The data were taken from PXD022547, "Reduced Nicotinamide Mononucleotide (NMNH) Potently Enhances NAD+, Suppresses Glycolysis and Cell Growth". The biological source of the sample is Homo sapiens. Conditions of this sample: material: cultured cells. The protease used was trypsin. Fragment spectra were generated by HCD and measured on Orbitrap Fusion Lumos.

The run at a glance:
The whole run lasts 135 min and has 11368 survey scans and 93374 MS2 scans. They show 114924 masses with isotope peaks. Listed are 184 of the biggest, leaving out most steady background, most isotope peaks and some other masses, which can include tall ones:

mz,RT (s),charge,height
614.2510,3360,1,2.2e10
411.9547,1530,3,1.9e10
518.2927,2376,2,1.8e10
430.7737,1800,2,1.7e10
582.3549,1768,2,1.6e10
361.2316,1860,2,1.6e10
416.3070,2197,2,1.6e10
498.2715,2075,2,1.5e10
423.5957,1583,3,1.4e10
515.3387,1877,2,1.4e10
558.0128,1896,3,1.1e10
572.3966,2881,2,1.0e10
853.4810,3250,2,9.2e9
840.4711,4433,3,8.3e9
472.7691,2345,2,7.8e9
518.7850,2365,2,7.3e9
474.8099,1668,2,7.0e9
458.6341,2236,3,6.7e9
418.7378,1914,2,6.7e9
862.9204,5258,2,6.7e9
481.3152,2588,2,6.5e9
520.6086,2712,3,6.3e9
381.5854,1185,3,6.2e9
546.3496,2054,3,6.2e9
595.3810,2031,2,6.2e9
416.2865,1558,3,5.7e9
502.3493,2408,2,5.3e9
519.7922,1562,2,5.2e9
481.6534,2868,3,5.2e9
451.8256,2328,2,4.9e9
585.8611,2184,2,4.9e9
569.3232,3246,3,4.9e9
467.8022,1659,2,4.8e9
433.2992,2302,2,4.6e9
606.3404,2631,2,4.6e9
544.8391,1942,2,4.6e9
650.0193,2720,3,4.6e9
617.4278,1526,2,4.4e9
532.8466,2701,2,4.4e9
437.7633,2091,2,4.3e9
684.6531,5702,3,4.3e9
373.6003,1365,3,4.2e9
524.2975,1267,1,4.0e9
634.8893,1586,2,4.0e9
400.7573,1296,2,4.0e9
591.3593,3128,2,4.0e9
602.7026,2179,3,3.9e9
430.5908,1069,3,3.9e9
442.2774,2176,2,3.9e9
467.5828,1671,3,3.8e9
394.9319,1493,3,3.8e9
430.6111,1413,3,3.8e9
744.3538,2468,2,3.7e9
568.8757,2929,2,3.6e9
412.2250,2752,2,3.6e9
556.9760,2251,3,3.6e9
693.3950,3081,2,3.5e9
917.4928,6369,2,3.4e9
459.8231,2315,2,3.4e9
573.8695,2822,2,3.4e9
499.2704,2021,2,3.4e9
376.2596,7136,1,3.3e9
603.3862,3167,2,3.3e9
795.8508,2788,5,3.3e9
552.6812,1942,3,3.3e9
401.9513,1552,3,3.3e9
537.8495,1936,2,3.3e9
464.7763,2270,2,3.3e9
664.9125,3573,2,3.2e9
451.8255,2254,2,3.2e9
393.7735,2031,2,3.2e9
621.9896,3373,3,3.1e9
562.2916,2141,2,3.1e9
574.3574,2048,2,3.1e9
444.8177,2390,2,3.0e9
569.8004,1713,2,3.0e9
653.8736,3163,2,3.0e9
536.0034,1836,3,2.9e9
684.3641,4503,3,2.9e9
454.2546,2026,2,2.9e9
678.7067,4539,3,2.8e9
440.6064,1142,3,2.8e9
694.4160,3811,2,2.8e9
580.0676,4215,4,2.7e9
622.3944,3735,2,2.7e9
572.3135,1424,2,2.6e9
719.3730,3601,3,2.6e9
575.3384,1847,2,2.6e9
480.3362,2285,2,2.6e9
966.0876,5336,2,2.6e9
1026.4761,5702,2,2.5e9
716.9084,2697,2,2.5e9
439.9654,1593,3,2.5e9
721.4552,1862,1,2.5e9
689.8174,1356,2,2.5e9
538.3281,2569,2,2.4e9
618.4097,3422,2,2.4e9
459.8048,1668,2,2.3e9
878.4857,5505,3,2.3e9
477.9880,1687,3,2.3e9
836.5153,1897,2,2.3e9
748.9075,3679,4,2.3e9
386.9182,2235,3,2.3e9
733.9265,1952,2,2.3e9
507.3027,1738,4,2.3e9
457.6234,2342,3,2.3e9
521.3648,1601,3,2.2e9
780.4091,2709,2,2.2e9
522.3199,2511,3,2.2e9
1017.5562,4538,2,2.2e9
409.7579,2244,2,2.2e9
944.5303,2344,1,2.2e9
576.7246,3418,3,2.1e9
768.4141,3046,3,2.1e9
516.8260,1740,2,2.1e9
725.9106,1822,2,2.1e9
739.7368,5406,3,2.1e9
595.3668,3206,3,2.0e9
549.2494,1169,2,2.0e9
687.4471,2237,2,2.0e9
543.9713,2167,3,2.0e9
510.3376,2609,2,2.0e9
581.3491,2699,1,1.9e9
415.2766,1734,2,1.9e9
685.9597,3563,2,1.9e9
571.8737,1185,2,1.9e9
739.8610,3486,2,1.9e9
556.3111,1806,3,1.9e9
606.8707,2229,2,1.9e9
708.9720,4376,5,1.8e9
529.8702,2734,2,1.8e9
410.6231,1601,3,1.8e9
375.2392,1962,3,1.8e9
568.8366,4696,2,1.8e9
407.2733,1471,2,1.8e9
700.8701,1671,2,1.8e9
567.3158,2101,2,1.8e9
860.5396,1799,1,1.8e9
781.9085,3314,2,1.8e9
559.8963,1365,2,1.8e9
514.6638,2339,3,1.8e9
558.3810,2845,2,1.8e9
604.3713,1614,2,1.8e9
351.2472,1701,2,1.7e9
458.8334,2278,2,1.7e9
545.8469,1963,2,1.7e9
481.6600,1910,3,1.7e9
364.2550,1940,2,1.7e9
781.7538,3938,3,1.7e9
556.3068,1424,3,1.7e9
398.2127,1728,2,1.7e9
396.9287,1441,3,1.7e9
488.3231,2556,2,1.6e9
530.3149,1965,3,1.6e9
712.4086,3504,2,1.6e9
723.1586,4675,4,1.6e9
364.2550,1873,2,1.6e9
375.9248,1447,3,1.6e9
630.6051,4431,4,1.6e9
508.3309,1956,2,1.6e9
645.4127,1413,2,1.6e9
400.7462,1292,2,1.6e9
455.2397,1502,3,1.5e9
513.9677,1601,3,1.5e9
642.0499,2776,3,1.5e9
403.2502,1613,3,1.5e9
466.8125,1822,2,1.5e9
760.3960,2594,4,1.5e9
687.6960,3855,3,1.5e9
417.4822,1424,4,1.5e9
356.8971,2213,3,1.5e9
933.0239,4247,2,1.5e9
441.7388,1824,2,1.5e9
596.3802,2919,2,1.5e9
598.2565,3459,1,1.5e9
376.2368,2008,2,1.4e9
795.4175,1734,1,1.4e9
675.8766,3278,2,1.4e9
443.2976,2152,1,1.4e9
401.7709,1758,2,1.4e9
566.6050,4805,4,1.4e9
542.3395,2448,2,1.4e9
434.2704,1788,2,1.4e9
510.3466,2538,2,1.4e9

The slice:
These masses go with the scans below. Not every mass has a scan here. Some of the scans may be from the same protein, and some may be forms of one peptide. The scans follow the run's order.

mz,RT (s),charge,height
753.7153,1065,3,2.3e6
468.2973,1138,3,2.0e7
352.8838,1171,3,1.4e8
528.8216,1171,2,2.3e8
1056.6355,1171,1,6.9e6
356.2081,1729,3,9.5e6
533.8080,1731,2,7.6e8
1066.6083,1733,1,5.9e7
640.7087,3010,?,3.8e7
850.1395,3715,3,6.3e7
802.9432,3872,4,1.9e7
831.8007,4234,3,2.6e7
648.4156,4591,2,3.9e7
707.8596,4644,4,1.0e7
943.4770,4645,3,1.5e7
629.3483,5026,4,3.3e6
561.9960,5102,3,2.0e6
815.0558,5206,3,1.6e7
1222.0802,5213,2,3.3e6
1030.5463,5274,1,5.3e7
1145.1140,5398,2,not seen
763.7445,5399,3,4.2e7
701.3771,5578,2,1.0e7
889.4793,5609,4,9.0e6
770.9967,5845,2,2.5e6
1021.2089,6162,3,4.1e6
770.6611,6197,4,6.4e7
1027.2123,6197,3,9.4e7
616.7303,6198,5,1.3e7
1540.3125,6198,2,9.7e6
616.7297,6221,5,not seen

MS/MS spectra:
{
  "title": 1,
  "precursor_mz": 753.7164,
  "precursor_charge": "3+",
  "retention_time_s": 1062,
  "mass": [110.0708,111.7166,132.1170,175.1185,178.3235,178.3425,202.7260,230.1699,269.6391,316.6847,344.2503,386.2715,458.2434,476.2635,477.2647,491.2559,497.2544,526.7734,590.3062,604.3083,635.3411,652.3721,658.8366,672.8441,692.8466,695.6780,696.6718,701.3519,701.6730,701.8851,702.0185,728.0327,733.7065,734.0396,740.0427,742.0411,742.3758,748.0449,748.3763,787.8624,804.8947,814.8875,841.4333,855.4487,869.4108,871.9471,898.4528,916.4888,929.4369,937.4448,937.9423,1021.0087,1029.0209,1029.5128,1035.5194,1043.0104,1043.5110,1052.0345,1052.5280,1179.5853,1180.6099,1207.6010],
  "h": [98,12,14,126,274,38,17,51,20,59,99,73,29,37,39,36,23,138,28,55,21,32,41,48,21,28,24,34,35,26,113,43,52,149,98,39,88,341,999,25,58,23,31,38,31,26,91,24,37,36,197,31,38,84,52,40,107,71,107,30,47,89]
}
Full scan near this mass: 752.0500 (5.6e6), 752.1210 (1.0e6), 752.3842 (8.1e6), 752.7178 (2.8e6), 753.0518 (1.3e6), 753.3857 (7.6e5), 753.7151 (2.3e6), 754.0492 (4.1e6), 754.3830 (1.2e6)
Ions assigned: {"175.1185": "y1 +R", "476.2635": "y4 +GPF", "316.6847": "y5^2 +R", "458.2434": "y8^2 +GPE", "1052.5280": "y9 +H", "526.7734": "y9^2", "937.4448": "y17^2", "386.2715": "b1 +(tmt)-R", "652.3721": "b3 +HE", "491.2559": "b7^2", "1207.6010": "b9 +PE", "604.3083": "b9^2", "672.8441": "b10^2 +H", "701.3519": "b11^2 +G", "1043.0104": "b17^2", "841.4333": "y7-17", "898.4528": "y8-17", "1035.5194": "y9-17", "635.3411": "b3-17", "748.0449": "precursor-17^3", "110.0708": "imm H", "230.1699": "tag ion"}
Putative peptide: (tmt)-RHEQSGGPEHGPERGPFR (prob. 99%)
From: pre-mRNA 3' end processing protein WDR33 (WDR33, Q9C0J8)

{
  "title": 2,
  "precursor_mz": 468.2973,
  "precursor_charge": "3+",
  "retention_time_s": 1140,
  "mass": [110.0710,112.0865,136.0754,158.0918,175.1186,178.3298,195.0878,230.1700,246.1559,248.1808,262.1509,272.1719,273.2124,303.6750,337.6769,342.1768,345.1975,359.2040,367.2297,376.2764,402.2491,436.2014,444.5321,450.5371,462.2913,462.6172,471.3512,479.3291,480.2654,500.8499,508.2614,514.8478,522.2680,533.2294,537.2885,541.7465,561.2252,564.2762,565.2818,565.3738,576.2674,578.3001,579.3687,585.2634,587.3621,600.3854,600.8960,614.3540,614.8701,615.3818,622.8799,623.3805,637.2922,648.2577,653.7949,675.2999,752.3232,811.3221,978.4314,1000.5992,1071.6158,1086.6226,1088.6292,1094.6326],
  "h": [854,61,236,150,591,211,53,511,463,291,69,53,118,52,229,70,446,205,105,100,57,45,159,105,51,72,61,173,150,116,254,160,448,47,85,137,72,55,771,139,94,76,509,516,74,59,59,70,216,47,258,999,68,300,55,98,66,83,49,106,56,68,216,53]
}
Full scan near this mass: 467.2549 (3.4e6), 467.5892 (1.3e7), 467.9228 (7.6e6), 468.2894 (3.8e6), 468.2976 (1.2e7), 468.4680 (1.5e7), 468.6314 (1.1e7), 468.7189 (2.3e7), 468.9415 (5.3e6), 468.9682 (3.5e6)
Ions assigned: {"175.1186": "y1 +R", "246.1559": "y2 +A", "402.2491": "y5^2 +K(tmt)AE", "471.3512": "b2 +K(tmt)L", "600.3854": "b3 +E", "479.3291": "b4^2 +K(tmt)", "514.8478": "b5^2 +A", "579.3687": "b6^2 +E", "158.0918": "y1-17", "462.2913": "precursor-18^3", "462.6172": "precursor-17^3", "112.0865": "imm R-17", "230.1700": "tag ion"}
Putative peptide: K(tmt)LEK(tmt)AEAR (prob. 70%); alternatively (tmt)-KLEK(tmt)AEAR (prob. 15%)
From: ATP-binding cassette sub-family F member 3 (ABCF3, Q9NUQ8)

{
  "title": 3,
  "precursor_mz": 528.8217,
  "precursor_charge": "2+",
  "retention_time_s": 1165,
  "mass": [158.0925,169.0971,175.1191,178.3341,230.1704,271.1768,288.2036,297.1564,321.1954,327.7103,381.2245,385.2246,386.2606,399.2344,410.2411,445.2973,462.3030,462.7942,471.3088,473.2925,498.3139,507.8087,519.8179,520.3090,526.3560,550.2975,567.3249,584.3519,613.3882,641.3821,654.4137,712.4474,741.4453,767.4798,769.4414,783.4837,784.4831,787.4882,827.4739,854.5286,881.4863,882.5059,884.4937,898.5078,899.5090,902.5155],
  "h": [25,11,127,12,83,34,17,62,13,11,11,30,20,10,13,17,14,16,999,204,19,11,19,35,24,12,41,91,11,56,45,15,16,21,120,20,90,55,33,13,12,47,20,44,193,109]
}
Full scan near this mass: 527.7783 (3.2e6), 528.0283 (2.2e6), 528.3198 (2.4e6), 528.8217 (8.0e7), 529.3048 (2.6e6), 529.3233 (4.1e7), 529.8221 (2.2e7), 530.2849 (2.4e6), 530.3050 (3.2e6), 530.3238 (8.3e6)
Ions assigned: {"175.1191": "y1 +R", "288.2036": "y2 +I", "584.3519": "y5 +PAQ", "471.3088": "y6^2 +K(tmt)", "473.2925": "b2 +DK(tmt)", "641.3821": "b4 +PA", "321.1954": "b4^2", "769.4414": "b5 +Q", "385.2246": "b5^2", "158.0925": "y1-17", "271.1768": "y2-17", "399.2344": "y3-17", "567.3249": "y5-17", "462.7942": "y6-17^2", "445.2973": "a2", "613.3882": "a4", "741.4453": "a5", "519.8179": "precursor-18^2", "520.3090": "precursor-17^2", "169.0971": "PA internal", "297.1564": "PAQ internal", "410.2411": "PAQI internal", "526.3560": "K(tmt)PA internal", "654.4137": "K(tmt)PAQ internal", "230.1704": "tag ion"}
Putative peptide: DK(tmt)PAQIR (prob. 95%)
From: T-complex protein 1 subunit delta (CCT4, P50991)

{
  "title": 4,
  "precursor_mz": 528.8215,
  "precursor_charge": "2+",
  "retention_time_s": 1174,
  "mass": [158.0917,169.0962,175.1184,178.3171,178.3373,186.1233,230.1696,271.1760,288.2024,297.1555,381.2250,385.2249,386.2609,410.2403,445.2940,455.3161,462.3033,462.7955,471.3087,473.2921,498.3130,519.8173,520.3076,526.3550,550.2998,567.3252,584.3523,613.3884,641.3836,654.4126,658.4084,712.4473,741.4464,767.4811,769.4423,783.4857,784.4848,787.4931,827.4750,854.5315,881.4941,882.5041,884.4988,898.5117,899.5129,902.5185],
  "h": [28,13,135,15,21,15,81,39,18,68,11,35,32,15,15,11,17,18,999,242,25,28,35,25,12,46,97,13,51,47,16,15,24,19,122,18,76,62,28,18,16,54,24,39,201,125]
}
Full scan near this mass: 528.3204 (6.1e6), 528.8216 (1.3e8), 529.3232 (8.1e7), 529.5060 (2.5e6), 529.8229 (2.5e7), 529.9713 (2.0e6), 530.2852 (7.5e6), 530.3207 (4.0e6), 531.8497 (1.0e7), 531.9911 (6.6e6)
Same precursor as scan 3 and at about the same time. The peaks in common include that scan's b2, b4, b5, b5^2, y1, y2, y5 and y6^2.
Ions assigned: {"175.1184": "y1 +R", "288.2024": "y2 +I", "584.3523": "y5 +PAQ", "471.3087": "y6^2 +K(tmt)", "473.2921": "b2 +DK(tmt)", "641.3836": "b4 +PA", "769.4423": "b5 +Q", "385.2249": "b5^2", "158.0917": "y1-17", "271.1760": "y2-17", "567.3252": "y5-17", "462.7955": "y6-17^2", "445.2940": "a2", "613.3884": "a4", "741.4464": "a5", "519.8173": "precursor-18^2", "520.3076": "precursor-17^2", "169.0962": "PA internal", "297.1555": "PAQ internal", "410.2403": "PAQI internal", "455.3161": "K(tmt)P internal", "526.3550": "K(tmt)PA internal", "654.4126": "K(tmt)PAQ internal", "230.1696": "tag ion"}
Putative peptide: DK(tmt)PAQIR (prob. 95%)
From: T-complex protein 1 subunit delta (CCT4, P50991)

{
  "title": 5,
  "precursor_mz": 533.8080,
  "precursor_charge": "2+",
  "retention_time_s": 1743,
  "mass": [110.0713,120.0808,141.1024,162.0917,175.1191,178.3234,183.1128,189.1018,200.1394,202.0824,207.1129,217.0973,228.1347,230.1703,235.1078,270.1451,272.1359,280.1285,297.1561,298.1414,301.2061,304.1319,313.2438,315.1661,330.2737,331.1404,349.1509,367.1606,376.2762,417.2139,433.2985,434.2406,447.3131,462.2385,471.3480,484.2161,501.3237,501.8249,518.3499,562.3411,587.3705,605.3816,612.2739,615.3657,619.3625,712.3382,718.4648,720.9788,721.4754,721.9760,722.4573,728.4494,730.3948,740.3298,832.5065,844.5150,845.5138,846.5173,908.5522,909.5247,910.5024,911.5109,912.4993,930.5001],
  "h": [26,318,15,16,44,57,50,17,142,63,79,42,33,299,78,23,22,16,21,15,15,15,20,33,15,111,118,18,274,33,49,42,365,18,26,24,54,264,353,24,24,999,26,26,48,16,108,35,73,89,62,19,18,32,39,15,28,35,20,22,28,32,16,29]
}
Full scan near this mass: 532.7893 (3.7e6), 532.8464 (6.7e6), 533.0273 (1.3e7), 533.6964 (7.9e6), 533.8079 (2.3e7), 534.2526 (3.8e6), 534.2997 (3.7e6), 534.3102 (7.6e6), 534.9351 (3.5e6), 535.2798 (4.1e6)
Ions assigned: {"376.2762": "y1 +K(tmt)", "447.3131": "y2 +A", "518.3499": "y3 +A", "605.3816": "y4 +S", "718.4648": "y5 +I", "832.5065": "y6 +N", "235.1078": "b2 +FS", "349.1509": "b3 +N", "462.2385": "b4 +I", "501.3237": "y3-17", "587.3705": "y4-18", "217.0973": "b2-18", "331.1404": "b3-18", "207.1129": "a2", "434.2406": "a4", "200.1394": "NI-28 internal", "202.0824": "SN internal", "228.1347": "NI internal", "297.1561": "SNI-18 internal", "315.1661": "SNI internal", "120.0808": "imm F", "230.1703": "tag ion"}
Putative peptide: FSNISAAK(tmt) (prob. 99%)
From: T-complex protein 1 subunit delta (CCT4, P50991) (or a close relative)

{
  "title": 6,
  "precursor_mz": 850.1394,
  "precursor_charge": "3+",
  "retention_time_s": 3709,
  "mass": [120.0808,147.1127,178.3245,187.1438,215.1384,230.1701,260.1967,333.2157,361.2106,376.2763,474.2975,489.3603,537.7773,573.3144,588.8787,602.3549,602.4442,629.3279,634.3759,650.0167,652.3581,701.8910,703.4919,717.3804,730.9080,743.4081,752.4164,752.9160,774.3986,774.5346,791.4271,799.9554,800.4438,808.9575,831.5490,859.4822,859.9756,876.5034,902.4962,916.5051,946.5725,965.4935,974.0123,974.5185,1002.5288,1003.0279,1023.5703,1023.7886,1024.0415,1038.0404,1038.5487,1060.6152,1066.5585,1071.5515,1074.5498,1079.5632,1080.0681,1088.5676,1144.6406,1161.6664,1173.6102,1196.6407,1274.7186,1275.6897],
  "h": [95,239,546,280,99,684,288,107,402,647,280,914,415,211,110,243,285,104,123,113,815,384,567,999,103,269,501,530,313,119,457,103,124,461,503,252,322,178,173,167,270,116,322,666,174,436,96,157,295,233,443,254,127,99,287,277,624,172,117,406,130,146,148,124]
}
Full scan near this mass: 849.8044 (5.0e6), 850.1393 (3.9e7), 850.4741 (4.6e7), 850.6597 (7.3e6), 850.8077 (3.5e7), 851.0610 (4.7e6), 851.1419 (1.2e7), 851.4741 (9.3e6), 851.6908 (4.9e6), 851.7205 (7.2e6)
Ions assigned: {"376.2763": "y1 +K(tmt)", "489.3603": "y2 +L", "602.4442": "y3 +I", "703.4919": "y4 +T", "774.5346": "y5 +A", "831.5490": "y6 +G", "946.5725": "y7 +D", "1060.6152": "y8 +N", "1161.6664": "y9 +T", "902.4962": "b6", "1074.5498": "b8 +GD", "537.7773": "b8^2", "1173.6102": "b9 +V", "1144.6406": "y9-17", "629.3279": "b10-17^2", "230.1701": "tag ion"}
Putative peptide: MIQDGK(tmt)GDVTITNDGATILK(tmt) (prob. 99%)
From: T-complex protein 1 subunit delta (CCT4, P50991)

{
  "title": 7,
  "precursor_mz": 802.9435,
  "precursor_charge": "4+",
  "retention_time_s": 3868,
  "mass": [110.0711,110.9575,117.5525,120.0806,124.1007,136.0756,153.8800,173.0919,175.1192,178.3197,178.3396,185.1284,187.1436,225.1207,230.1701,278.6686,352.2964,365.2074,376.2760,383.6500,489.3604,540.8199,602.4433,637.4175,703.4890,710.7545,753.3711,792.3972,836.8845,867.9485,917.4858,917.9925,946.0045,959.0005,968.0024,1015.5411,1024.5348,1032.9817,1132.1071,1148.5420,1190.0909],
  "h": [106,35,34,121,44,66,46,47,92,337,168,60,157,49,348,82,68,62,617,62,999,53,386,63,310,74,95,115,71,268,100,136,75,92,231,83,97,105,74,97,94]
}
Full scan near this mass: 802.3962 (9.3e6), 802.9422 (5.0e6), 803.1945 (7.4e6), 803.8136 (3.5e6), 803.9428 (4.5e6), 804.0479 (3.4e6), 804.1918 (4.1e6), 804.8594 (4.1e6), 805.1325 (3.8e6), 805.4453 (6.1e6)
Compared with scan 6, this peptide measures about 660.35 Da heavier. The peaks in common include that scan's y1, y2, y3 and y4. Moved by the same mass, divided by the ion's charge: scan 6's b8^2 to 867.9485 (b12^2 here).
Ions assigned: {"376.2760": "y1 +K(tmt)", "489.3604": "y2 +L", "602.4433": "y3 +I", "703.4890": "y4 +T", "792.3972": "b5", "1148.5420": "b8 +IQD", "867.9485": "b12^2", "917.4858": "b13^2 +V", "968.0024": "b14^2 +T", "1024.5348": "b15^2 +I", "1132.1071": "b17^2 +TN", "1015.5411": "b7-18", "959.0005": "b14-18^2", "173.0919": "AT internal", "230.1701": "tag ion", "917.9925": "b13^2 13C"}
Putative peptide: GMDK(tmt)MIQDGK(tmt)GDVTITNDGATILK(tmt) (prob. 90%)
From: T-complex protein 1 subunit delta (CCT4, P50991)

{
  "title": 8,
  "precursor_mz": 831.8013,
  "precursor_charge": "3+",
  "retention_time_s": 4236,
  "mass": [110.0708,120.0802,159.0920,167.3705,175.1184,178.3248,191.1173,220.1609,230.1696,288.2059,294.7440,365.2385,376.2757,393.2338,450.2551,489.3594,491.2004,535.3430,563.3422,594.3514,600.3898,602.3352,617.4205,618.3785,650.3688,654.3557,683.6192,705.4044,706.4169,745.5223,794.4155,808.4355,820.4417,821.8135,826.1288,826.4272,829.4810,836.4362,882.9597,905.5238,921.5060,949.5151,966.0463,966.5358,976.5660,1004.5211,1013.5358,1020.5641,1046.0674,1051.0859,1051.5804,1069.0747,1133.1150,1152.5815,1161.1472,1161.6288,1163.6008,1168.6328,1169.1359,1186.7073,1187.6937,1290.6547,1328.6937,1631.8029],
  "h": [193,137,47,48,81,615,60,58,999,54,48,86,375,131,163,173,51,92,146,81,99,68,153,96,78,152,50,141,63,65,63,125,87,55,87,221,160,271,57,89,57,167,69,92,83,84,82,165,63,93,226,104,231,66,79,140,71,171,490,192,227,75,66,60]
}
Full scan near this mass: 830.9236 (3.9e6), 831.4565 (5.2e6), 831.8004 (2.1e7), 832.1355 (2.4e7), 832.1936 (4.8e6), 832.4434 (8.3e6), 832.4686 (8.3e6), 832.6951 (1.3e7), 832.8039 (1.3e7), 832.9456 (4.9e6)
Ions assigned: {"376.2757": "y1 +K(tmt)", "618.3785": "y4 +GGQ", "705.4044": "y5 +S", "905.5238": "y7 +SL", "976.5660": "y8 +A", "1186.7073": "y10 +PL", "829.4810": "y14^2", "966.0463": "y17^2 +SGE", "1051.0859": "y19^2 +GI", "393.2338": "b1 +(tmt)-Y", "450.2551": "b2 +G", "563.3422": "b3 +I", "650.3688": "b4 +S", "836.4362": "b6 +GE", "949.5151": "b7 +L", "1020.5641": "b8 +A", "654.3557": "b10^2 +MR", "1290.6547": "b10-17", "365.2385": "a1", "535.3430": "a3", "808.4355": "a6", "826.1288": "precursor-17^3", "230.1696": "tag ion", "1051.5804": "y19^2 13C"}
Putative peptide: (tmt)-YGISGELAMRPLASLSGGQK(tmt) (prob. 99%)
From: ATP-binding cassette sub-family F member 3 (ABCF3, Q9NUQ8)

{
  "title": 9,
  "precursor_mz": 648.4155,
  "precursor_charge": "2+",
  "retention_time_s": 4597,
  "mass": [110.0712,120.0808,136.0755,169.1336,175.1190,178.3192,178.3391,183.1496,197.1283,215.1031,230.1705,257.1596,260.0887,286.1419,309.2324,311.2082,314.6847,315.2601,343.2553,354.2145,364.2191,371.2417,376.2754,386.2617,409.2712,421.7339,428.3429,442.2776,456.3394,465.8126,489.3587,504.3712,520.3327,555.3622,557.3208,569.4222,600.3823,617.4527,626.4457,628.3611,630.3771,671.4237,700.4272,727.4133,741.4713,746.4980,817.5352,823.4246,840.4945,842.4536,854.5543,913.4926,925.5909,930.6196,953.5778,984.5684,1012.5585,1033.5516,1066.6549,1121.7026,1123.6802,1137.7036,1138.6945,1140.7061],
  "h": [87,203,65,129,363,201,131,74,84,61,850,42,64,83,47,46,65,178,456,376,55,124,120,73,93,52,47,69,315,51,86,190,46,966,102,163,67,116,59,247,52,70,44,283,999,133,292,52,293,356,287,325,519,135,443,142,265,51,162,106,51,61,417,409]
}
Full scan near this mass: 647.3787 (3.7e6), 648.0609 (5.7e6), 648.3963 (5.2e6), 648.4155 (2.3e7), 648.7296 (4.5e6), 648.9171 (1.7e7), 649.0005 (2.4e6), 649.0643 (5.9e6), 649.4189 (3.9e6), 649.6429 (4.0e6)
Ions assigned: {"175.1190": "y1 +R", "371.2417": "y3 +PV", "442.2776": "y4 +A", "555.3622": "y5 +L", "727.4133": "y7 +GD", "840.4945": "y8 +L", "953.5778": "y9 +L", "343.2553": "b1 +(tmt)-L", "456.3394": "b2 +L", "569.4222": "b3 +L", "626.4457": "b4 +G", "741.4713": "b5 +D", "854.5543": "b6 +L", "925.5909": "b7 +A", "1121.7026": "b9 +PV", "257.1596": "y2-17", "354.2145": "y3-17", "315.2601": "a1", "428.3429": "a2", "169.1336": "PV-28 internal", "197.1283": "PV internal", "286.1419": "LGD internal", "230.1705": "tag ion"}
Putative peptide: (tmt)-LLLGDLAPVR (prob. 99%)
From: ATP-binding cassette sub-family F member 3 (ABCF3, Q9NUQ8)

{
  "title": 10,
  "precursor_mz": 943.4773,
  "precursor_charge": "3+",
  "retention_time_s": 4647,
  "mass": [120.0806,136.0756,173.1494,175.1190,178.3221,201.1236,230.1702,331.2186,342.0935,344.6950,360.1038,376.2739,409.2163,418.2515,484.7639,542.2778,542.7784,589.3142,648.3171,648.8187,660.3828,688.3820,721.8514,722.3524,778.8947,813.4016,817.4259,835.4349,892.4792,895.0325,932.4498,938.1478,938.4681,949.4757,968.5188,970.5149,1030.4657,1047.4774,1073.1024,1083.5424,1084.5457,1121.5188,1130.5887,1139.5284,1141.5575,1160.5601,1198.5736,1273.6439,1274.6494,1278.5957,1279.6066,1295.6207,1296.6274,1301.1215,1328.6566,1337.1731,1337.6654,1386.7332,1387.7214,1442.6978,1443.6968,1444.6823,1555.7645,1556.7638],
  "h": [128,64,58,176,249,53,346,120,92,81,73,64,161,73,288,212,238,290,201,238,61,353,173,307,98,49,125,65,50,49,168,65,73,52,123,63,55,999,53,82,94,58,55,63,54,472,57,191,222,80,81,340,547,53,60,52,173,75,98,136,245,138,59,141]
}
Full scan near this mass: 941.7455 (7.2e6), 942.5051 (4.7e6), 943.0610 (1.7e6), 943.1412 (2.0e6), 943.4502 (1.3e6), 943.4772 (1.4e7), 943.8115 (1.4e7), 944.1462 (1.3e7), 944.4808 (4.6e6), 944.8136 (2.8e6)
Ions assigned: {"175.1190": "y1 +R", "968.5188": "y5", "484.7639": "y5^2", "1083.5424": "y6 +D", "542.2778": "y6^2", "1198.5736": "y7 +D", "1295.6207": "y8 +P", "648.3171": "y8^2", "1442.6978": "y9 +F", "721.8514": "y9^2", "1555.7645": "y10 +I", "331.2186": "b1 +(tmt)-T", "418.2515": "b2 +S", "589.3142": "b4 +GN", "688.3820": "b5 +V", "817.4259": "b6 +E", "932.4498": "b7 +D", "1047.4774": "b8 +D", "1160.5601": "b9 +L", "1273.6439": "b10 +I", "1386.7332": "b11 +I", "1278.5957": "y8-17", "1030.4657": "b8-17", "342.0935": "EDD-18 internal", "360.1038": "EDD internal", "120.0806": "imm F", "230.1702": "tag ion", "542.7784": "y6^2 13C", "648.8187": "y8^2 13C", "1084.5457": "y6 13C", "1274.6494": "b10 13C", "1279.6066": "y8-17 13C"}
Putative peptide: (tmt)-TSGNVEDDLIIFPDDC(cam)EFK(tmt)R (prob. 99%)
From: Proteasomal ubiquitin receptor ADRM1 (ADRM1, Q16186)

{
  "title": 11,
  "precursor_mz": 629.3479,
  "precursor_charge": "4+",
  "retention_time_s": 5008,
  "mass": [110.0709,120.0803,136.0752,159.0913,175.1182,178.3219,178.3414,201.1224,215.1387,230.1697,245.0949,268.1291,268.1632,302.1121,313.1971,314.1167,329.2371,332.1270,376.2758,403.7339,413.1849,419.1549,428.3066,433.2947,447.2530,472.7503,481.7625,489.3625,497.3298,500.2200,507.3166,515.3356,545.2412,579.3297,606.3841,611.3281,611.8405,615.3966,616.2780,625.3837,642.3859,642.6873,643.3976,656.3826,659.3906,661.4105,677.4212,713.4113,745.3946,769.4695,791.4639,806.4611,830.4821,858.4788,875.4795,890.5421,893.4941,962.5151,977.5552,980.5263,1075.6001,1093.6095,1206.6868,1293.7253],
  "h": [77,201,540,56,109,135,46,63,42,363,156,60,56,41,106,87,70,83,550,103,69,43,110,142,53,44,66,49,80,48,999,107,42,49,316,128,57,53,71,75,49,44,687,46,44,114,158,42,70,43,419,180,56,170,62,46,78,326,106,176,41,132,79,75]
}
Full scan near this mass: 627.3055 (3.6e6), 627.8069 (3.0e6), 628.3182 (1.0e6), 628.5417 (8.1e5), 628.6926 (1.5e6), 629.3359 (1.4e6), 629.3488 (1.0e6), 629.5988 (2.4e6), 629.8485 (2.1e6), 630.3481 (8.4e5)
Ions assigned: {"376.2758": "y1 +K(tmt)", "507.3166": "y2 +M", "606.3841": "y3 +V", "677.4212": "y4 +A", "791.4639": "y5 +N", "611.3281": "y9^2", "329.2371": "b1 +(tmt)-V", "428.3066": "b2 +V", "515.3356": "b3 +S", "643.3976": "b4 +Q", "806.4611": "b5 +Y", "893.4941": "b6 +S", "980.5263": "b7 +S", "1093.6095": "b8 +L", "1206.6868": "b9 +L", "1293.7253": "b10 +S", "579.3297": "y9-64^2", "497.3298": "b3-18", "625.3837": "b4-18", "875.4795": "b6-18", "962.5151": "b7-18", "1075.6001": "b8-18", "201.1224": "SL internal", "245.0949": "PM(ox) internal", "314.1167": "SPM(ox)-18 internal", "332.1270": "SPM(ox) internal", "545.2412": "PM(ox)SVN internal", "616.2780": "PM(ox)SVNA internal", "136.0752": "imm Y", "230.1697": "tag ion"}
Putative peptide: (tmt)-VVSQYSSLLSPM(ox)SVNAVMK(tmt) (prob. 99%)
From: T-complex protein 1 subunit delta (CCT4, P50991)

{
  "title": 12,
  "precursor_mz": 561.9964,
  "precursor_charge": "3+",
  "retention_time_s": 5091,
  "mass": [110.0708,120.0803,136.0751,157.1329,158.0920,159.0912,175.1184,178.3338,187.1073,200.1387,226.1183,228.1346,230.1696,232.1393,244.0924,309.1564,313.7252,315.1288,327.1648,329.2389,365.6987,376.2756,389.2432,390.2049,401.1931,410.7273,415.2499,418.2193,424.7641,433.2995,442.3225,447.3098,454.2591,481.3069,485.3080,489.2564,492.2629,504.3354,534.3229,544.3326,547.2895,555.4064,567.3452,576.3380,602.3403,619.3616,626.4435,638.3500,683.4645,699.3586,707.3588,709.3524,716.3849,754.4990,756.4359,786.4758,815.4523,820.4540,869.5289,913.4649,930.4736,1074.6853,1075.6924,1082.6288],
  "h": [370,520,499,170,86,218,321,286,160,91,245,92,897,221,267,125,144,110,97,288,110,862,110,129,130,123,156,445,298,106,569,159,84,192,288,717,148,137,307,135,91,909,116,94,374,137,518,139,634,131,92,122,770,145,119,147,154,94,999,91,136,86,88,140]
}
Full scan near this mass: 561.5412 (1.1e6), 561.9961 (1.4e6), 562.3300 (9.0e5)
Ions assigned: {"175.1184": "y1 +R", "232.1393": "y2 +G", "418.2193": "y3 +W", "489.2564": "y4 +A", "602.3403": "y5 +L", "716.3849": "y6 +N", "815.4523": "y7 +V", "930.4736": "y8 +D", "329.2389": "b1 +(tmt)-V", "442.3225": "b2 +L", "555.4064": "b3 +L", "626.4435": "b4 +A", "683.4645": "b5 +G", "754.4990": "b6 +A", "869.5289": "b7 +D", "158.0920": "y1-17", "401.1931": "y3-17", "699.3586": "y6-17", "200.1387": "NL-28 internal", "228.1346": "NL internal", "244.0924": "GAD internal", "315.1288": "AGAD internal", "159.0912": "imm W", "230.1696": "tag ion"}
Putative peptide: (tmt)-VLLAGADVNLAWGR (prob. 99%)
From: ATP-binding cassette sub-family F member 3 (ABCF3, Q9NUQ8)

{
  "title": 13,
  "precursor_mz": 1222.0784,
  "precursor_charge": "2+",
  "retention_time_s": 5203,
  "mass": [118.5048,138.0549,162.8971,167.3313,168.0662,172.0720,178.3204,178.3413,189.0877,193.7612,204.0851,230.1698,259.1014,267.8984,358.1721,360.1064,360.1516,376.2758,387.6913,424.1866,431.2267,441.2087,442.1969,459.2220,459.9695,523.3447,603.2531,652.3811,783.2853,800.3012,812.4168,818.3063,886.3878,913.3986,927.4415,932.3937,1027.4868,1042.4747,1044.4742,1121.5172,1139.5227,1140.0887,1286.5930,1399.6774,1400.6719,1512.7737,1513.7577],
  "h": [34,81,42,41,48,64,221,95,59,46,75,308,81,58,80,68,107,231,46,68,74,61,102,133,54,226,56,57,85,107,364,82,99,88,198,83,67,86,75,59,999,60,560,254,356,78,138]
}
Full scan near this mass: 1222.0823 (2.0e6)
Ions assigned: {"376.2758": "y1 +K(tmt)", "523.3447": "y2 +F", "652.3811": "y3 +E", "812.4168": "y4 +C(cam)", "927.4415": "y5 +D", "1042.4747": "y6 +D", "1139.5227": "y7 +P", "1286.5930": "y8 +F", "1399.6774": "y9 +I", "1512.7737": "y10 +I", "189.0877": "b2 +TS", "360.1516": "b4 +GN", "459.2220": "b5 +V", "818.3063": "b8 +EDD", "1044.4742": "b10 +LI", "1121.5172": "y7-18", "441.2087": "b5-18", "442.1969": "b5-17", "800.3012": "b8-18", "913.3986": "b9-18", "431.2267": "a5", "172.0720": "GN internal", "259.1014": "SGN internal", "358.1721": "SGNV internal", "360.1064": "EDD internal", "230.1698": "tag ion", "1400.6719": "y9 13C"}
Putative peptide: TSGNVEDDLIIFPDDC(cam)EFK(tmt) (prob. 99%)
From: Proteasomal ubiquitin receptor ADRM1 (ADRM1, Q16186)

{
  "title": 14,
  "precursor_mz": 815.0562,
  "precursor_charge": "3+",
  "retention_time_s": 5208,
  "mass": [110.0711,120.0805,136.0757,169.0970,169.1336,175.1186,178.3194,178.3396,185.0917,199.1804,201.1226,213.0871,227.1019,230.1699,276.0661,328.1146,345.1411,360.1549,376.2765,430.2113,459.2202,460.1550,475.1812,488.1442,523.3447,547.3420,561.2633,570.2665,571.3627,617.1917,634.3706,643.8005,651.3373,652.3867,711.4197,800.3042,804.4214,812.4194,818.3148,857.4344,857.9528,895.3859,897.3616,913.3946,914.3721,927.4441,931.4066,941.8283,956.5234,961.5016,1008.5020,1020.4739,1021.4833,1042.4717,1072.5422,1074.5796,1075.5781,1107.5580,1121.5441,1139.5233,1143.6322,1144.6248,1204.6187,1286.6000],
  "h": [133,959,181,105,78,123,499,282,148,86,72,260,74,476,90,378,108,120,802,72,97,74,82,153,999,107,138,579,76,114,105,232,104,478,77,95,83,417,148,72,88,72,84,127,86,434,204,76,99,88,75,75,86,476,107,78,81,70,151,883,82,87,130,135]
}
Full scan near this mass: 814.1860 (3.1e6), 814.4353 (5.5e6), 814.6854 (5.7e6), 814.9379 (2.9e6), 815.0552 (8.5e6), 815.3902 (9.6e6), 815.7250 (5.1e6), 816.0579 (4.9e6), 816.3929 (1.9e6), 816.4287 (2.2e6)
The same neutral mass as scan 13, at another charge and at about the same time. Shared peaks include scan 13's y1, y2, y3, y4, y5, y6, y7 and y8.
Ions assigned: {"376.2765": "y1 +K(tmt)", "523.3447": "y2 +F", "652.3867": "y3 +E", "812.4194": "y4 +C(cam)", "927.4441": "y5 +D", "1042.4717": "y6 +D", "1139.5233": "y7 +P", "570.2665": "y7^2", "1286.6000": "y8 +F", "643.8005": "y8^2", "360.1549": "b4", "459.2202": "b5 +V", "818.3148": "b8 +EDD", "931.4066": "b9 +L", "634.3706": "y3-18", "561.2633": "y7-18^2", "804.4214": "y11-18^2", "800.3042": "b8-18", "913.3946": "b9-18", "914.3721": "b9-17", "185.0917": "PD-28 internal", "213.0871": "PD internal", "276.0661": "DC(cam) internal", "328.1146": "PDD internal", "475.1812": "FPDD internal", "488.1442": "PDDC(cam) internal", "617.1917": "PDDC(cam)E internal", "120.0805": "imm F", "230.1699": "tag ion"}
Putative peptide: TSGNVEDDLIIFPDDC(cam)EFK(tmt) (prob. 99%)
From: Proteasomal ubiquitin receptor ADRM1 (ADRM1, Q16186)

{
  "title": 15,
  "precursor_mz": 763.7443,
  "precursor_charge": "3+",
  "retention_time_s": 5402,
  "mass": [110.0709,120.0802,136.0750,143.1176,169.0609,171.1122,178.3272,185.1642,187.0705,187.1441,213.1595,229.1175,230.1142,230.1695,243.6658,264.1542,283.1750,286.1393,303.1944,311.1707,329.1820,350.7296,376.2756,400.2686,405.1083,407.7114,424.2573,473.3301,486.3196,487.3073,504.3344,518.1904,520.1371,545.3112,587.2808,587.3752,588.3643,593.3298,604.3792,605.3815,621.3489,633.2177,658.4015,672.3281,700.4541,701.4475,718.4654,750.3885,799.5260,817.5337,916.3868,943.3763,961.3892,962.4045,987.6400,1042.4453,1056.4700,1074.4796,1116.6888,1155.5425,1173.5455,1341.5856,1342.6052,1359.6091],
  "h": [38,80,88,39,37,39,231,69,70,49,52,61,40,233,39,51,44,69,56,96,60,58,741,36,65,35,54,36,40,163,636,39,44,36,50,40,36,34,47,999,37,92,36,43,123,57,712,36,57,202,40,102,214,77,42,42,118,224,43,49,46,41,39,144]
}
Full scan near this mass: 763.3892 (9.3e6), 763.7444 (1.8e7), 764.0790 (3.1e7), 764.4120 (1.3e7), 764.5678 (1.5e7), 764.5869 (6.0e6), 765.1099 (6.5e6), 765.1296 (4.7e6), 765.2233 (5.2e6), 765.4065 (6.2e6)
Ions assigned: {"376.2756": "y1 +K(tmt)", "504.3344": "y2 +Q", "605.3815": "y3 +T", "303.1944": "y3^2", "718.4654": "y4 +L", "817.5337": "y5 +V", "987.6400": "y7 +GL", "1116.6888": "y8 +E", "171.1122": "b2 +LG", "329.1820": "b4 +GT", "961.3892": "b9", "1074.4796": "b10 +L", "1173.5455": "b11 +V", "1359.6091": "b13 +EG", "487.3073": "y2-17", "587.3752": "y3-18", "700.4541": "y4-18", "350.7296": "y4-18^2", "799.5260": "y5-18", "400.2686": "y5-18^2", "311.1707": "b4-18", "424.2573": "b5-18", "943.3763": "b9-18", "1056.4700": "b10-18", "1155.5425": "b11-18", "143.1176": "a2", "169.0609": "EG-18 internal", "185.1642": "LV-28 internal", "187.0705": "EG internal", "213.1595": "LV internal", "229.1175": "ID internal", "230.1142": "TQ internal", "286.1393": "VEG internal", "405.1083": "DC(cam)E internal", "518.1904": "DC(cam)EL internal", "520.1371": "DDC(cam)E internal", "230.1695": "tag ion"}
Putative peptide: LGGTIDDC(cam)ELVEGLVLTQK(tmt) (prob. 99%)
From: T-complex protein 1 subunit delta (CCT4, P50991)

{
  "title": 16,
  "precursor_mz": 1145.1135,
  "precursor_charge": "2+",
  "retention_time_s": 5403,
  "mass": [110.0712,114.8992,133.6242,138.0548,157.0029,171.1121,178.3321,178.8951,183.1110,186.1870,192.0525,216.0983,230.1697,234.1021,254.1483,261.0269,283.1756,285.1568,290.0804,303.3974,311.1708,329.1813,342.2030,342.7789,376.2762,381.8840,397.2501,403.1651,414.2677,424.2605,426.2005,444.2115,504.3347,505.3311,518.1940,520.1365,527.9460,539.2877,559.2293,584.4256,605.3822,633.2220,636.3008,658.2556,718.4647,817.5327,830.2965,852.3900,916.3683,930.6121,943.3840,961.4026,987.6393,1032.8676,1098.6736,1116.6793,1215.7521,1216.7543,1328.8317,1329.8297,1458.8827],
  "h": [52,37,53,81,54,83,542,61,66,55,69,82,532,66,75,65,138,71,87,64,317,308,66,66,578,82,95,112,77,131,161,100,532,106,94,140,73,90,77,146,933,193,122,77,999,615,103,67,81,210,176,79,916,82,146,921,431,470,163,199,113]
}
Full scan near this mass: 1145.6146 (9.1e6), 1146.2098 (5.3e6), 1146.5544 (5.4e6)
The same neutral mass as scan 15, at another charge and at about the same time. Recurring here: that scan's b9, y1, y2, y3, y4, y5, y7 and y8.
Ions assigned: {"376.2762": "y1 +K(tmt)", "504.3347": "y2 +Q", "605.3822": "y3 +T", "718.4647": "y4 +L", "817.5327": "y5 +V", "930.6121": "y6 +L", "987.6393": "y7 +G", "1116.6793": "y8 +E", "1215.7521": "y9 +V", "1328.8317": "y10 +L", "171.1121": "b2 +LG", "329.1813": "b4 +GT", "961.4026": "b9", "1098.6736": "y8-18", "311.1708": "b4-18", "424.2605": "b5-18", "539.2877": "b6-18", "943.3840": "b9-18", "216.0983": "GGT internal", "290.0804": "C(cam)E internal", "342.2030": "ELV internal", "403.1651": "C(cam)EL internal", "518.1940": "DC(cam)EL internal", "520.1365": "DDC(cam)E internal", "230.1697": "tag ion", "1216.7543": "y9 13C", "1329.8297": "y10 13C"}
Putative peptide: LGGTIDDC(cam)ELVEGLVLTQK(tmt) (prob. 99%)
From: T-complex protein 1 subunit delta (CCT4, P50991)

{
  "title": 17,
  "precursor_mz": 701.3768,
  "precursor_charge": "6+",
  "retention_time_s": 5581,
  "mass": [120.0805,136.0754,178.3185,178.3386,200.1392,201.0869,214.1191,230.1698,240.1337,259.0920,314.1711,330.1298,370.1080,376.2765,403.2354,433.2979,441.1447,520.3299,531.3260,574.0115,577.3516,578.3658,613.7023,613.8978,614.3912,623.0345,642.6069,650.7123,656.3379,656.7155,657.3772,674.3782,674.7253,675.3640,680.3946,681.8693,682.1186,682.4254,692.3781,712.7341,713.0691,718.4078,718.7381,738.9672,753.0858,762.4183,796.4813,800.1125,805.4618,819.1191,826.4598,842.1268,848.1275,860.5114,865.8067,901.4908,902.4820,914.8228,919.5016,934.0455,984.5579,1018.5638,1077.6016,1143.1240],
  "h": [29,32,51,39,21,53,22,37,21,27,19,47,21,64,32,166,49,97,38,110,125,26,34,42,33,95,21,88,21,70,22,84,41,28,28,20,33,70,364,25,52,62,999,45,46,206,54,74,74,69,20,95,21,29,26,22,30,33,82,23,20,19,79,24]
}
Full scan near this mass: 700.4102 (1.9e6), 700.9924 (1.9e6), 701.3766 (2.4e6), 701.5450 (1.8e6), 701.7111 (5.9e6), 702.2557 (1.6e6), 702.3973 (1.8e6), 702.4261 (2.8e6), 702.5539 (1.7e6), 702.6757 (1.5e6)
Ions assigned: {"376.2765": "y1 +K(tmt)", "433.2979": "y2 +G", "520.3299": "y3 +S", "577.3516": "y4 +G", "692.3781": "y5 +N(deam)", "805.4618": "y6 +L", "403.2354": "y6^2", "919.5016": "y7 +N", "1018.5638": "y8 +V", "613.8978": "b8^2", "682.4254": "b9^2 +H", "738.9672": "b10^2 +I", "796.4813": "b11^2 +D", "531.3260": "b11^3", "860.5114": "b12^2 +Q", "574.0115": "b12^3", "934.0455": "b13^2 +F", "623.0345": "b13^3", "656.7155": "b14^3 +T", "680.3946": "b15^3 +A", "1077.6016": "b16^2 +D", "718.7381": "b16^3", "1143.1240": "b17^2 +M", "762.4183": "b17^3", "800.1125": "b18^3 +L", "819.1191": "b19^3 +G", "848.1275": "b20^3 +S", "914.8228": "b22^3 +AE", "901.4908": "y7-18", "902.4820": "y7-17", "201.0869": "AE internal", "214.1191": "VN internal", "259.0920": "EE internal", "314.1711": "AEL internal", "330.1298": "AEE internal", "120.0805": "imm F", "230.1698": "tag ion"}
Putative peptide: (tmt)-TIGTK(tmt)PVAHIDQFTADMLGSAELAEEVNLN(deam)GSGK(tmt) isolated at M+1 (prob. 90%)
From: T-complex protein 1 subunit delta (CCT4, P50991)

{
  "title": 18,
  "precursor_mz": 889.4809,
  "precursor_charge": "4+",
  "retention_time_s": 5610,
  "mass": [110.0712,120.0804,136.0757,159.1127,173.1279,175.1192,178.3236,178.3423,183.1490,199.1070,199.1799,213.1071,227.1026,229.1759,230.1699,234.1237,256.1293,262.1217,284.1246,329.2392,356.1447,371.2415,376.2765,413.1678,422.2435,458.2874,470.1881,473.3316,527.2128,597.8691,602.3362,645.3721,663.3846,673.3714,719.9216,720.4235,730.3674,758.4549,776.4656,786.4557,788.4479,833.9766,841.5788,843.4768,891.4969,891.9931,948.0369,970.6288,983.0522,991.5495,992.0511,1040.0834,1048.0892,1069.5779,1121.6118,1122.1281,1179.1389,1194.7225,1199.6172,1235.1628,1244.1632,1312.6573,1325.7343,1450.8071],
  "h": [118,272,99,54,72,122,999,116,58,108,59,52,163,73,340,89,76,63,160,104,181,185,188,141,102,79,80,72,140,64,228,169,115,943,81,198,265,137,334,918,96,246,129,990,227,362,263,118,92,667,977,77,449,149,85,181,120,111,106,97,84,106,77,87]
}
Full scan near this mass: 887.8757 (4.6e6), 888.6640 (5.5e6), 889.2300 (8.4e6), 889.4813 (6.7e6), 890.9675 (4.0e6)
Ions assigned: {"175.1192": "y1 +R", "371.2415": "y3 +PV", "841.5788": "y5 +K(tmt)L", "970.6288": "y6 +E", "1194.7225": "y8 +SH", "597.8691": "y8^2", "1325.7343": "y9 +M", "663.3846": "y9^2", "719.9216": "y10^2 +L", "776.4656": "y11^2 +I", "833.9766": "y12^2 +D", "891.4969": "y13^2 +D", "948.0369": "y14^2 +L", "991.5495": "y15^2 +S", "1048.0892": "y16^2 +L", "1121.6118": "y17^2 +F", "329.2392": "b1 +(tmt)-V", "458.2874": "b2 +E", "602.3362": "b4 +SG", "673.3714": "b5 +A", "786.4557": "b6 +L", "843.4768": "b7 +G", "1069.5779": "b9 +PE", "1312.6573": "b11 +EN", "983.0522": "y15-17^2", "199.1070": "PE-28 internal", "227.1026": "PE internal", "284.1246": "GPE internal", "356.1447": "PEE internal", "413.1678": "GPEE internal", "470.1881": "PEEN internal", "110.0712": "imm H", "120.0804": "imm F", "230.1699": "tag ion", "720.4235": "y10^2 13C", "891.9931": "y13^2 13C", "992.0511": "y15^2 13C"}
Putative peptide: (tmt)-VESGALGPEENFLSLDDILMSHEK(tmt)LPVR isolated at M+1 (prob. 99%)
From: DNA replication complex GINS protein PSF3 (GINS3, Q9BRX5)

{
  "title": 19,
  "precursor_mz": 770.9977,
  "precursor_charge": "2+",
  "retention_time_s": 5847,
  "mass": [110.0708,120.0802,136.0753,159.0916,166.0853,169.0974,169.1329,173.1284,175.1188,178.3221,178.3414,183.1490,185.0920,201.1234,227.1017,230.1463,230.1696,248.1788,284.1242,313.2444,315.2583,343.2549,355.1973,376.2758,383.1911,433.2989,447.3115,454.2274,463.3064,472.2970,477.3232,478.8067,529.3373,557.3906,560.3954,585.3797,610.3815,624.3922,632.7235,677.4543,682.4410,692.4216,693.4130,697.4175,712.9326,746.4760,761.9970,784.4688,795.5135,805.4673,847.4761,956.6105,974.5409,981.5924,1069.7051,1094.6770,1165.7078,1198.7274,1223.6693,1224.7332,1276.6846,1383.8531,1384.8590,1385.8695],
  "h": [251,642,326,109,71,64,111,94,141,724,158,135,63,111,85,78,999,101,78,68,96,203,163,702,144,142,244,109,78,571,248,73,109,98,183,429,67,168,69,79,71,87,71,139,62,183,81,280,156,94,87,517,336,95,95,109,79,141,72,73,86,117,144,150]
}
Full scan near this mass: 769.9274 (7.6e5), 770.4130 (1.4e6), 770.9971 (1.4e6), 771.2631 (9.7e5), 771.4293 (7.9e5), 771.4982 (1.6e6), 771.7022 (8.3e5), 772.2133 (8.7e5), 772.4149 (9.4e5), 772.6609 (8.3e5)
Ions assigned: {"376.2758": "y1 +K(tmt)", "447.3115": "y2 +A", "560.3954": "y3 +L", "746.4760": "y4 +W", "956.6105": "y6 +PL", "478.8067": "y6^2", "1069.7051": "y7 +L", "1198.7274": "y8 +E", "343.2549": "b1 +(tmt)-L", "472.2970": "b2 +E", "585.3797": "b3 +L", "682.4410": "b4 +P", "795.5135": "b5 +L", "981.5924": "b6 +W", "1094.6770": "b7 +L", "1165.7078": "b8 +A", "315.2583": "a1", "557.3906": "a3", "761.9970": "precursor-18^2", "159.0916": "imm W", "230.1696": "tag ion"}
Putative peptide: (tmt)-LELPLWLAK(tmt) (prob. 99%)
From: DNA replication complex GINS protein PSF3 (GINS3, Q9BRX5)

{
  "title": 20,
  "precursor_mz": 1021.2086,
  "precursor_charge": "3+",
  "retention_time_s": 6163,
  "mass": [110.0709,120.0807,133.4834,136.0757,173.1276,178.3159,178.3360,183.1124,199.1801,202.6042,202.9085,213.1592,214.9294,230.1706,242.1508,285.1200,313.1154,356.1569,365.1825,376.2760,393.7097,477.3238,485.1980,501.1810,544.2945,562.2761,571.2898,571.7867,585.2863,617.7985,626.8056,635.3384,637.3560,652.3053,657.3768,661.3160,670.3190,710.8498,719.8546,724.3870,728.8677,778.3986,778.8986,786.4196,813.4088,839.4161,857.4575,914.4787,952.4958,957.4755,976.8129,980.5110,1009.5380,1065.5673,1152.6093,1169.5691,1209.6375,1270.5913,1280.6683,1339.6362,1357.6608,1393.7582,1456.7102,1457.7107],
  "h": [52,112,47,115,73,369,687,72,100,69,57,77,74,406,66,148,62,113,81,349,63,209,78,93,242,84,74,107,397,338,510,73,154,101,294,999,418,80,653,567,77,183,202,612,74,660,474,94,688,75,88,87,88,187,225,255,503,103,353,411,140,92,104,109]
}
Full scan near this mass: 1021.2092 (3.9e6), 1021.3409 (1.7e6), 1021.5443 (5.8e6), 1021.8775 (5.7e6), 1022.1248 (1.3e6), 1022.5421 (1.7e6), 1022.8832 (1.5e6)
Ions assigned: {"376.2760": "y1 +K(tmt)", "477.3238": "y2 +T", "637.3560": "y3 +C(cam)", "724.3870": "y4 +S", "839.4161": "y5 +D", "952.4958": "y6 +L", "1152.6093": "y8 +SL", "1209.6375": "y9 +G", "1280.6683": "y10 +A", "1393.7582": "y11 +I", "544.2945": "b3 +(tmt)-AQD", "657.3768": "b4 +I", "786.4196": "b5 +E", "857.4575": "b6 +A", "914.4787": "b7 +G", "1169.5691": "b10 +D(-h2o)GT", "1357.6608": "b12 +TS", "1456.7102": "b13 +V", "1339.6362": "b12-18", "213.1592": "VI internal", "242.1508": "IAG internal", "313.1154": "GD(-h2o)GT internal", "230.1706": "tag ion", "1457.7107": "b13 13C"}
Putative peptide: (tmt)-AQDIEAGD(-h2o)GTTSVVIIAGSLLDSC(cam)TK(tmt) (prob. 55%); alternatively (tmt)-AQDIEAGDGT(-h2o)TSVVIIAGSLLDSC(cam)TK(tmt) (prob. 30%)
From: T-complex protein 1 subunit delta (CCT4, P50991)

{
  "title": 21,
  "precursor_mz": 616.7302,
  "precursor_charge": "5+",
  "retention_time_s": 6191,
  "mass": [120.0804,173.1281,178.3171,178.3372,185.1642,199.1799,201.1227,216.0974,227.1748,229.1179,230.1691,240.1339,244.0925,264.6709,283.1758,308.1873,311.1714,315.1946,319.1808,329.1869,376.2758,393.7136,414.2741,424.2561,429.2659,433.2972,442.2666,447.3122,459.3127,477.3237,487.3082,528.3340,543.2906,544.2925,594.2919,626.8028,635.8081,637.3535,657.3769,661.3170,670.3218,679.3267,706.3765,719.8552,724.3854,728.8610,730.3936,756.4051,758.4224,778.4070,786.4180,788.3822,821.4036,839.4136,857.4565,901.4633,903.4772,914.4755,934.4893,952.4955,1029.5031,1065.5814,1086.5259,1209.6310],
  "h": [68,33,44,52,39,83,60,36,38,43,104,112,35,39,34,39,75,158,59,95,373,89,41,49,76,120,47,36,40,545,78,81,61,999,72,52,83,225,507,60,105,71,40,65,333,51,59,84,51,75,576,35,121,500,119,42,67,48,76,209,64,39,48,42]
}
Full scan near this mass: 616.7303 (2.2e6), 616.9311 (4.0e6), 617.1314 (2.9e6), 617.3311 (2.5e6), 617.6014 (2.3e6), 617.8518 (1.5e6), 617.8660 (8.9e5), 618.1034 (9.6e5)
Ions assigned: {"376.2758": "y1 +K(tmt)", "477.3237": "y2 +T", "637.3535": "y3 +C(cam)", "319.1808": "y3^2", "724.3854": "y4 +S", "839.4136": "y5 +D", "952.4955": "y6 +L", "1065.5814": "y7 +L", "1209.6310": "y9 +GS", "429.2659": "b2 +(tmt)-AQ", "544.2925": "b3 +D", "657.3769": "b4 +I", "786.4180": "b5 +E", "857.4565": "b6 +A", "914.4755": "b7 +G", "1029.5031": "b8 +D", "1086.5259": "b9 +G", "459.3127": "y2-18", "706.3765": "y4-18", "821.4036": "y5-18", "934.4893": "y6-18", "758.4224": "a5", "173.1281": "SL-28 internal", "199.1799": "II-28 internal", "201.1227": "SL internal", "216.0974": "AGS internal", "227.1748": "II internal", "229.1179": "DI internal", "244.0925": "QD internal", "230.1691": "tag ion"}
Putative peptide: (tmt)-AQDIEAGDGTTSVVIIAGSLLDSC(cam)TK(tmt) (prob. 99%)
From: T-complex protein 1 subunit delta (CCT4, P50991)

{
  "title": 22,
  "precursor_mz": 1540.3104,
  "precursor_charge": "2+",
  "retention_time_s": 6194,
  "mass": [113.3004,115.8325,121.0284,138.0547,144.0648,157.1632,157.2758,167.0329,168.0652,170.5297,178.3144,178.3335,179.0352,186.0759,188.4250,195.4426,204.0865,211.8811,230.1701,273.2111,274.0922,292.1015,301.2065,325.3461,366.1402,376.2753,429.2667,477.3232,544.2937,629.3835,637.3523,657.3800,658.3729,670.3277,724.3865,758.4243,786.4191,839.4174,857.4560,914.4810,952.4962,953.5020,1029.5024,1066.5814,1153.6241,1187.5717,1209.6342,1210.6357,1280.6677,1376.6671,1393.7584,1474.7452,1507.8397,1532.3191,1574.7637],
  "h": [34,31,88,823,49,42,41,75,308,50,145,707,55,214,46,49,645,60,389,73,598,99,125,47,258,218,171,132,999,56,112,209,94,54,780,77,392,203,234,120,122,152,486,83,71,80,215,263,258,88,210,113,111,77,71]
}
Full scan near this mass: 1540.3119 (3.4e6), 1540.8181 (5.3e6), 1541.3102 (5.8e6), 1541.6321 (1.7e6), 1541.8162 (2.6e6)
The same neutral mass as scan 21, in a different charge state and at about the same time. Shared peaks include scan 21's b8, y1, y2, y3, y4, y5, y6 and y9.
Ions assigned: {"376.2753": "y1 +K(tmt)", "477.3232": "y2 +T", "637.3523": "y3 +C(cam)", "724.3865": "y4 +S", "839.4174": "y5 +D", "952.4962": "y6 +L", "1209.6342": "y9 +GSL", "1280.6677": "y10 +A", "1393.7584": "y11 +I", "301.2065": "b1 +(tmt)-A", "429.2667": "b2 +Q", "544.2937": "b3 +D", "657.3800": "b4 +I", "786.4191": "b5 +E", "857.4560": "b6 +A", "914.4810": "b7 +G", "1029.5024": "b8 +D", "1187.5717": "b10 +GT", "273.2111": "a1", "629.3835": "a4", "758.4243": "a5", "230.1701": "tag ion", "1210.6357": "y9 13C"}
Putative peptide: (tmt)-AQDIEAGDGTTSVVIIAGSLLDSC(cam)TK(tmt) (prob. 99%)
From: T-complex protein 1 subunit delta (CCT4, P50991)

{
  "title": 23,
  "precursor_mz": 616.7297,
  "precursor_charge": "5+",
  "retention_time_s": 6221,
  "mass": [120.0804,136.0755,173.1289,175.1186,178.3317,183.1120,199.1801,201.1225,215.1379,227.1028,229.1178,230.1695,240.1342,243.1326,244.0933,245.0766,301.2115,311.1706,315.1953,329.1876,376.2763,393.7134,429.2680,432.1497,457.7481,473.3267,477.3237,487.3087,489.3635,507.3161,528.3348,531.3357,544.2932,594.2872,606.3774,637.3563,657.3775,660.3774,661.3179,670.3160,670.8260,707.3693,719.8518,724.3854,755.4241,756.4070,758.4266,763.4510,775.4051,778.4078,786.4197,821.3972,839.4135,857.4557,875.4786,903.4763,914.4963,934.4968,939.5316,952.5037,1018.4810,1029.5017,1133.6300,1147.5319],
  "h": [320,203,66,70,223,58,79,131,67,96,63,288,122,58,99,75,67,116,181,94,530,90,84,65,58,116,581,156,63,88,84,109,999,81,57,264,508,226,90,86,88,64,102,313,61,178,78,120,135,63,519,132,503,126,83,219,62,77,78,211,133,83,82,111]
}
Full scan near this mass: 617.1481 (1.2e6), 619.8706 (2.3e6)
Same precursor as scan 21 and at about the same time. Recurring here: scan 21's b6, b8, y1, y2, y3, y4, y5 and y6.
Ions assigned: {"376.2763": "y1 +K(tmt)", "477.3237": "y2 +T", "637.3563": "y3 +C(cam)", "724.3854": "y4 +S", "839.4135": "y5 +D", "952.5037": "y6 +L", "301.2115": "b1 +(tmt)-A", "429.2680": "b2 +Q", "544.2932": "b3 +D", "657.3775": "b4 +I", "786.4197": "b5 +E", "857.4557": "b6 +A", "1029.5017": "b8 +GD", "821.3972": "y5-18", "934.4968": "y6-18", "758.4266": "a5", "173.1289": "SL-28 internal", "183.1120": "SL-18 internal", "201.1225": "SL internal", "215.1379": "IE-28 internal", "229.1178": "DI internal", "243.1326": "IE internal", "244.0933": "QD internal", "230.1695": "tag ion"}
Putative peptide: (tmt)-AQDIEAGDGTTSVVIIAGSLLDSC(cam)TK(tmt) (prob. 99%)
From: T-complex protein 1 subunit delta (CCT4, P50991)

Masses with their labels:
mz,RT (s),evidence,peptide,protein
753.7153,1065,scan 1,(tmt)-RHEQSGGPEHGPERGPFR,WDR33
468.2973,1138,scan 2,K(tmt)LEK(tmt)AEAR (site uncertain),ABCF3
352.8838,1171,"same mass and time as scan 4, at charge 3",DK(tmt)PAQIR,CCT4
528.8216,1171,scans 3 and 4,DK(tmt)PAQIR,CCT4
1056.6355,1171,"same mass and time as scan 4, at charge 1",DK(tmt)PAQIR,CCT4
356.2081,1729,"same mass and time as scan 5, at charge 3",FSNISAAK(tmt),CCT4 (or a close relative)
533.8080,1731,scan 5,FSNISAAK(tmt),CCT4 (or a close relative)
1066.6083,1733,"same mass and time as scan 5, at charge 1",FSNISAAK(tmt),CCT4 (or a close relative)
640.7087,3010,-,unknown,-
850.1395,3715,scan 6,MIQDGK(tmt)GDVTITNDGATILK(tmt),CCT4
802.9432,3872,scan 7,GMDK(tmt)MIQDGK(tmt)GDVTITNDGATILK(tmt),CCT4
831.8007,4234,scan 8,(tmt)-YGISGELAMRPLASLSGGQK(tmt),ABCF3
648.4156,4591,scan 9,(tmt)-LLLGDLAPVR,ABCF3
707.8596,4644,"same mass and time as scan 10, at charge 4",(tmt)-TSGNVEDDLIIFPDDC(cam)EFK(tmt)R,ADRM1
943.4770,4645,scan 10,(tmt)-TSGNVEDDLIIFPDDC(cam)EFK(tmt)R,ADRM1
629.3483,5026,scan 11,(tmt)-VVSQYSSLLSPM(ox)SVNAVMK(tmt),CCT4
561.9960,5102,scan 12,(tmt)-VLLAGADVNLAWGR,ABCF3
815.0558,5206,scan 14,TSGNVEDDLIIFPDDC(cam)EFK(tmt),ADRM1
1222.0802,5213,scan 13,TSGNVEDDLIIFPDDC(cam)EFK(tmt),ADRM1
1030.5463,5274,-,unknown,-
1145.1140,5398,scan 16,LGGTIDDC(cam)ELVEGLVLTQK(tmt),CCT4
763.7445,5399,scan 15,LGGTIDDC(cam)ELVEGLVLTQK(tmt),CCT4
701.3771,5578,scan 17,(tmt)-TIGTK(tmt)PVAHIDQFTADMLGSAELAEEVNLN(deam)GSGK(tmt) isolated at M+1,CCT4
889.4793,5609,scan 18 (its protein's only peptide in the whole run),(tmt)-VESGALGPEENFLSLDDILMSHEK(tmt)LPVR isolated at M+1,GINS3 (rests on one peptide)
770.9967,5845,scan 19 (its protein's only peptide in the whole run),(tmt)-LELPLWLAK(tmt),GINS3 (rests on one peptide)
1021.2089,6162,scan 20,(tmt)-AQDIEAGD(-h2o)GTTSVVIIAGSLLDSC(cam)TK(tmt) (site uncertain),CCT4
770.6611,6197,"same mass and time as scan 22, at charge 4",(tmt)-AQDIEAGDGTTSVVIIAGSLLDSC(cam)TK(tmt),CCT4
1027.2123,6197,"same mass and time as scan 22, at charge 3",(tmt)-AQDIEAGDGTTSVVIIAGSLLDSC(cam)TK(tmt),CCT4
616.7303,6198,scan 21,(tmt)-AQDIEAGDGTTSVVIIAGSLLDSC(cam)TK(tmt),CCT4
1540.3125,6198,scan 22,(tmt)-AQDIEAGDGTTSVVIIAGSLLDSC(cam)TK(tmt),CCT4
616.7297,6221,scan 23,(tmt)-AQDIEAGDGTTSVVIIAGSLLDSC(cam)TK(tmt),CCT4

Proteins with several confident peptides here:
- Scans 2, 8, 9 and 12: 4 peptides of ATP-binding cassette sub-family F member 3 (ABCF3, Q9NUQ8). These scans cover residues 122-129, 191-204, 537-546 and 597-616 of its 709 residues.
- Scans 3, 4, 5, 6, 7, 11, 15, 16, 17, 20, 21, 22 and 23: 8 peptides of T-complex protein 1 subunit delta (CCT4, P50991). These scans cover residues 28-42, 56-79, 97-122, 175-193, 214-232 and 339-372 of its 539 residues. 1 of the peptides could also come from a close relative.
- Scans 10, 13 and 14: 2 peptides of Proteasomal ubiquitin receptor ADRM1 (ADRM1, Q16186). These scans cover residues 65-84 of its 407 residues.
- Scans 18 and 19: 2 peptides of DNA replication complex GINS protein PSF3 (GINS3, Q9BRX5). These scans cover residues 8-35 and 66-74 of its 216 residues.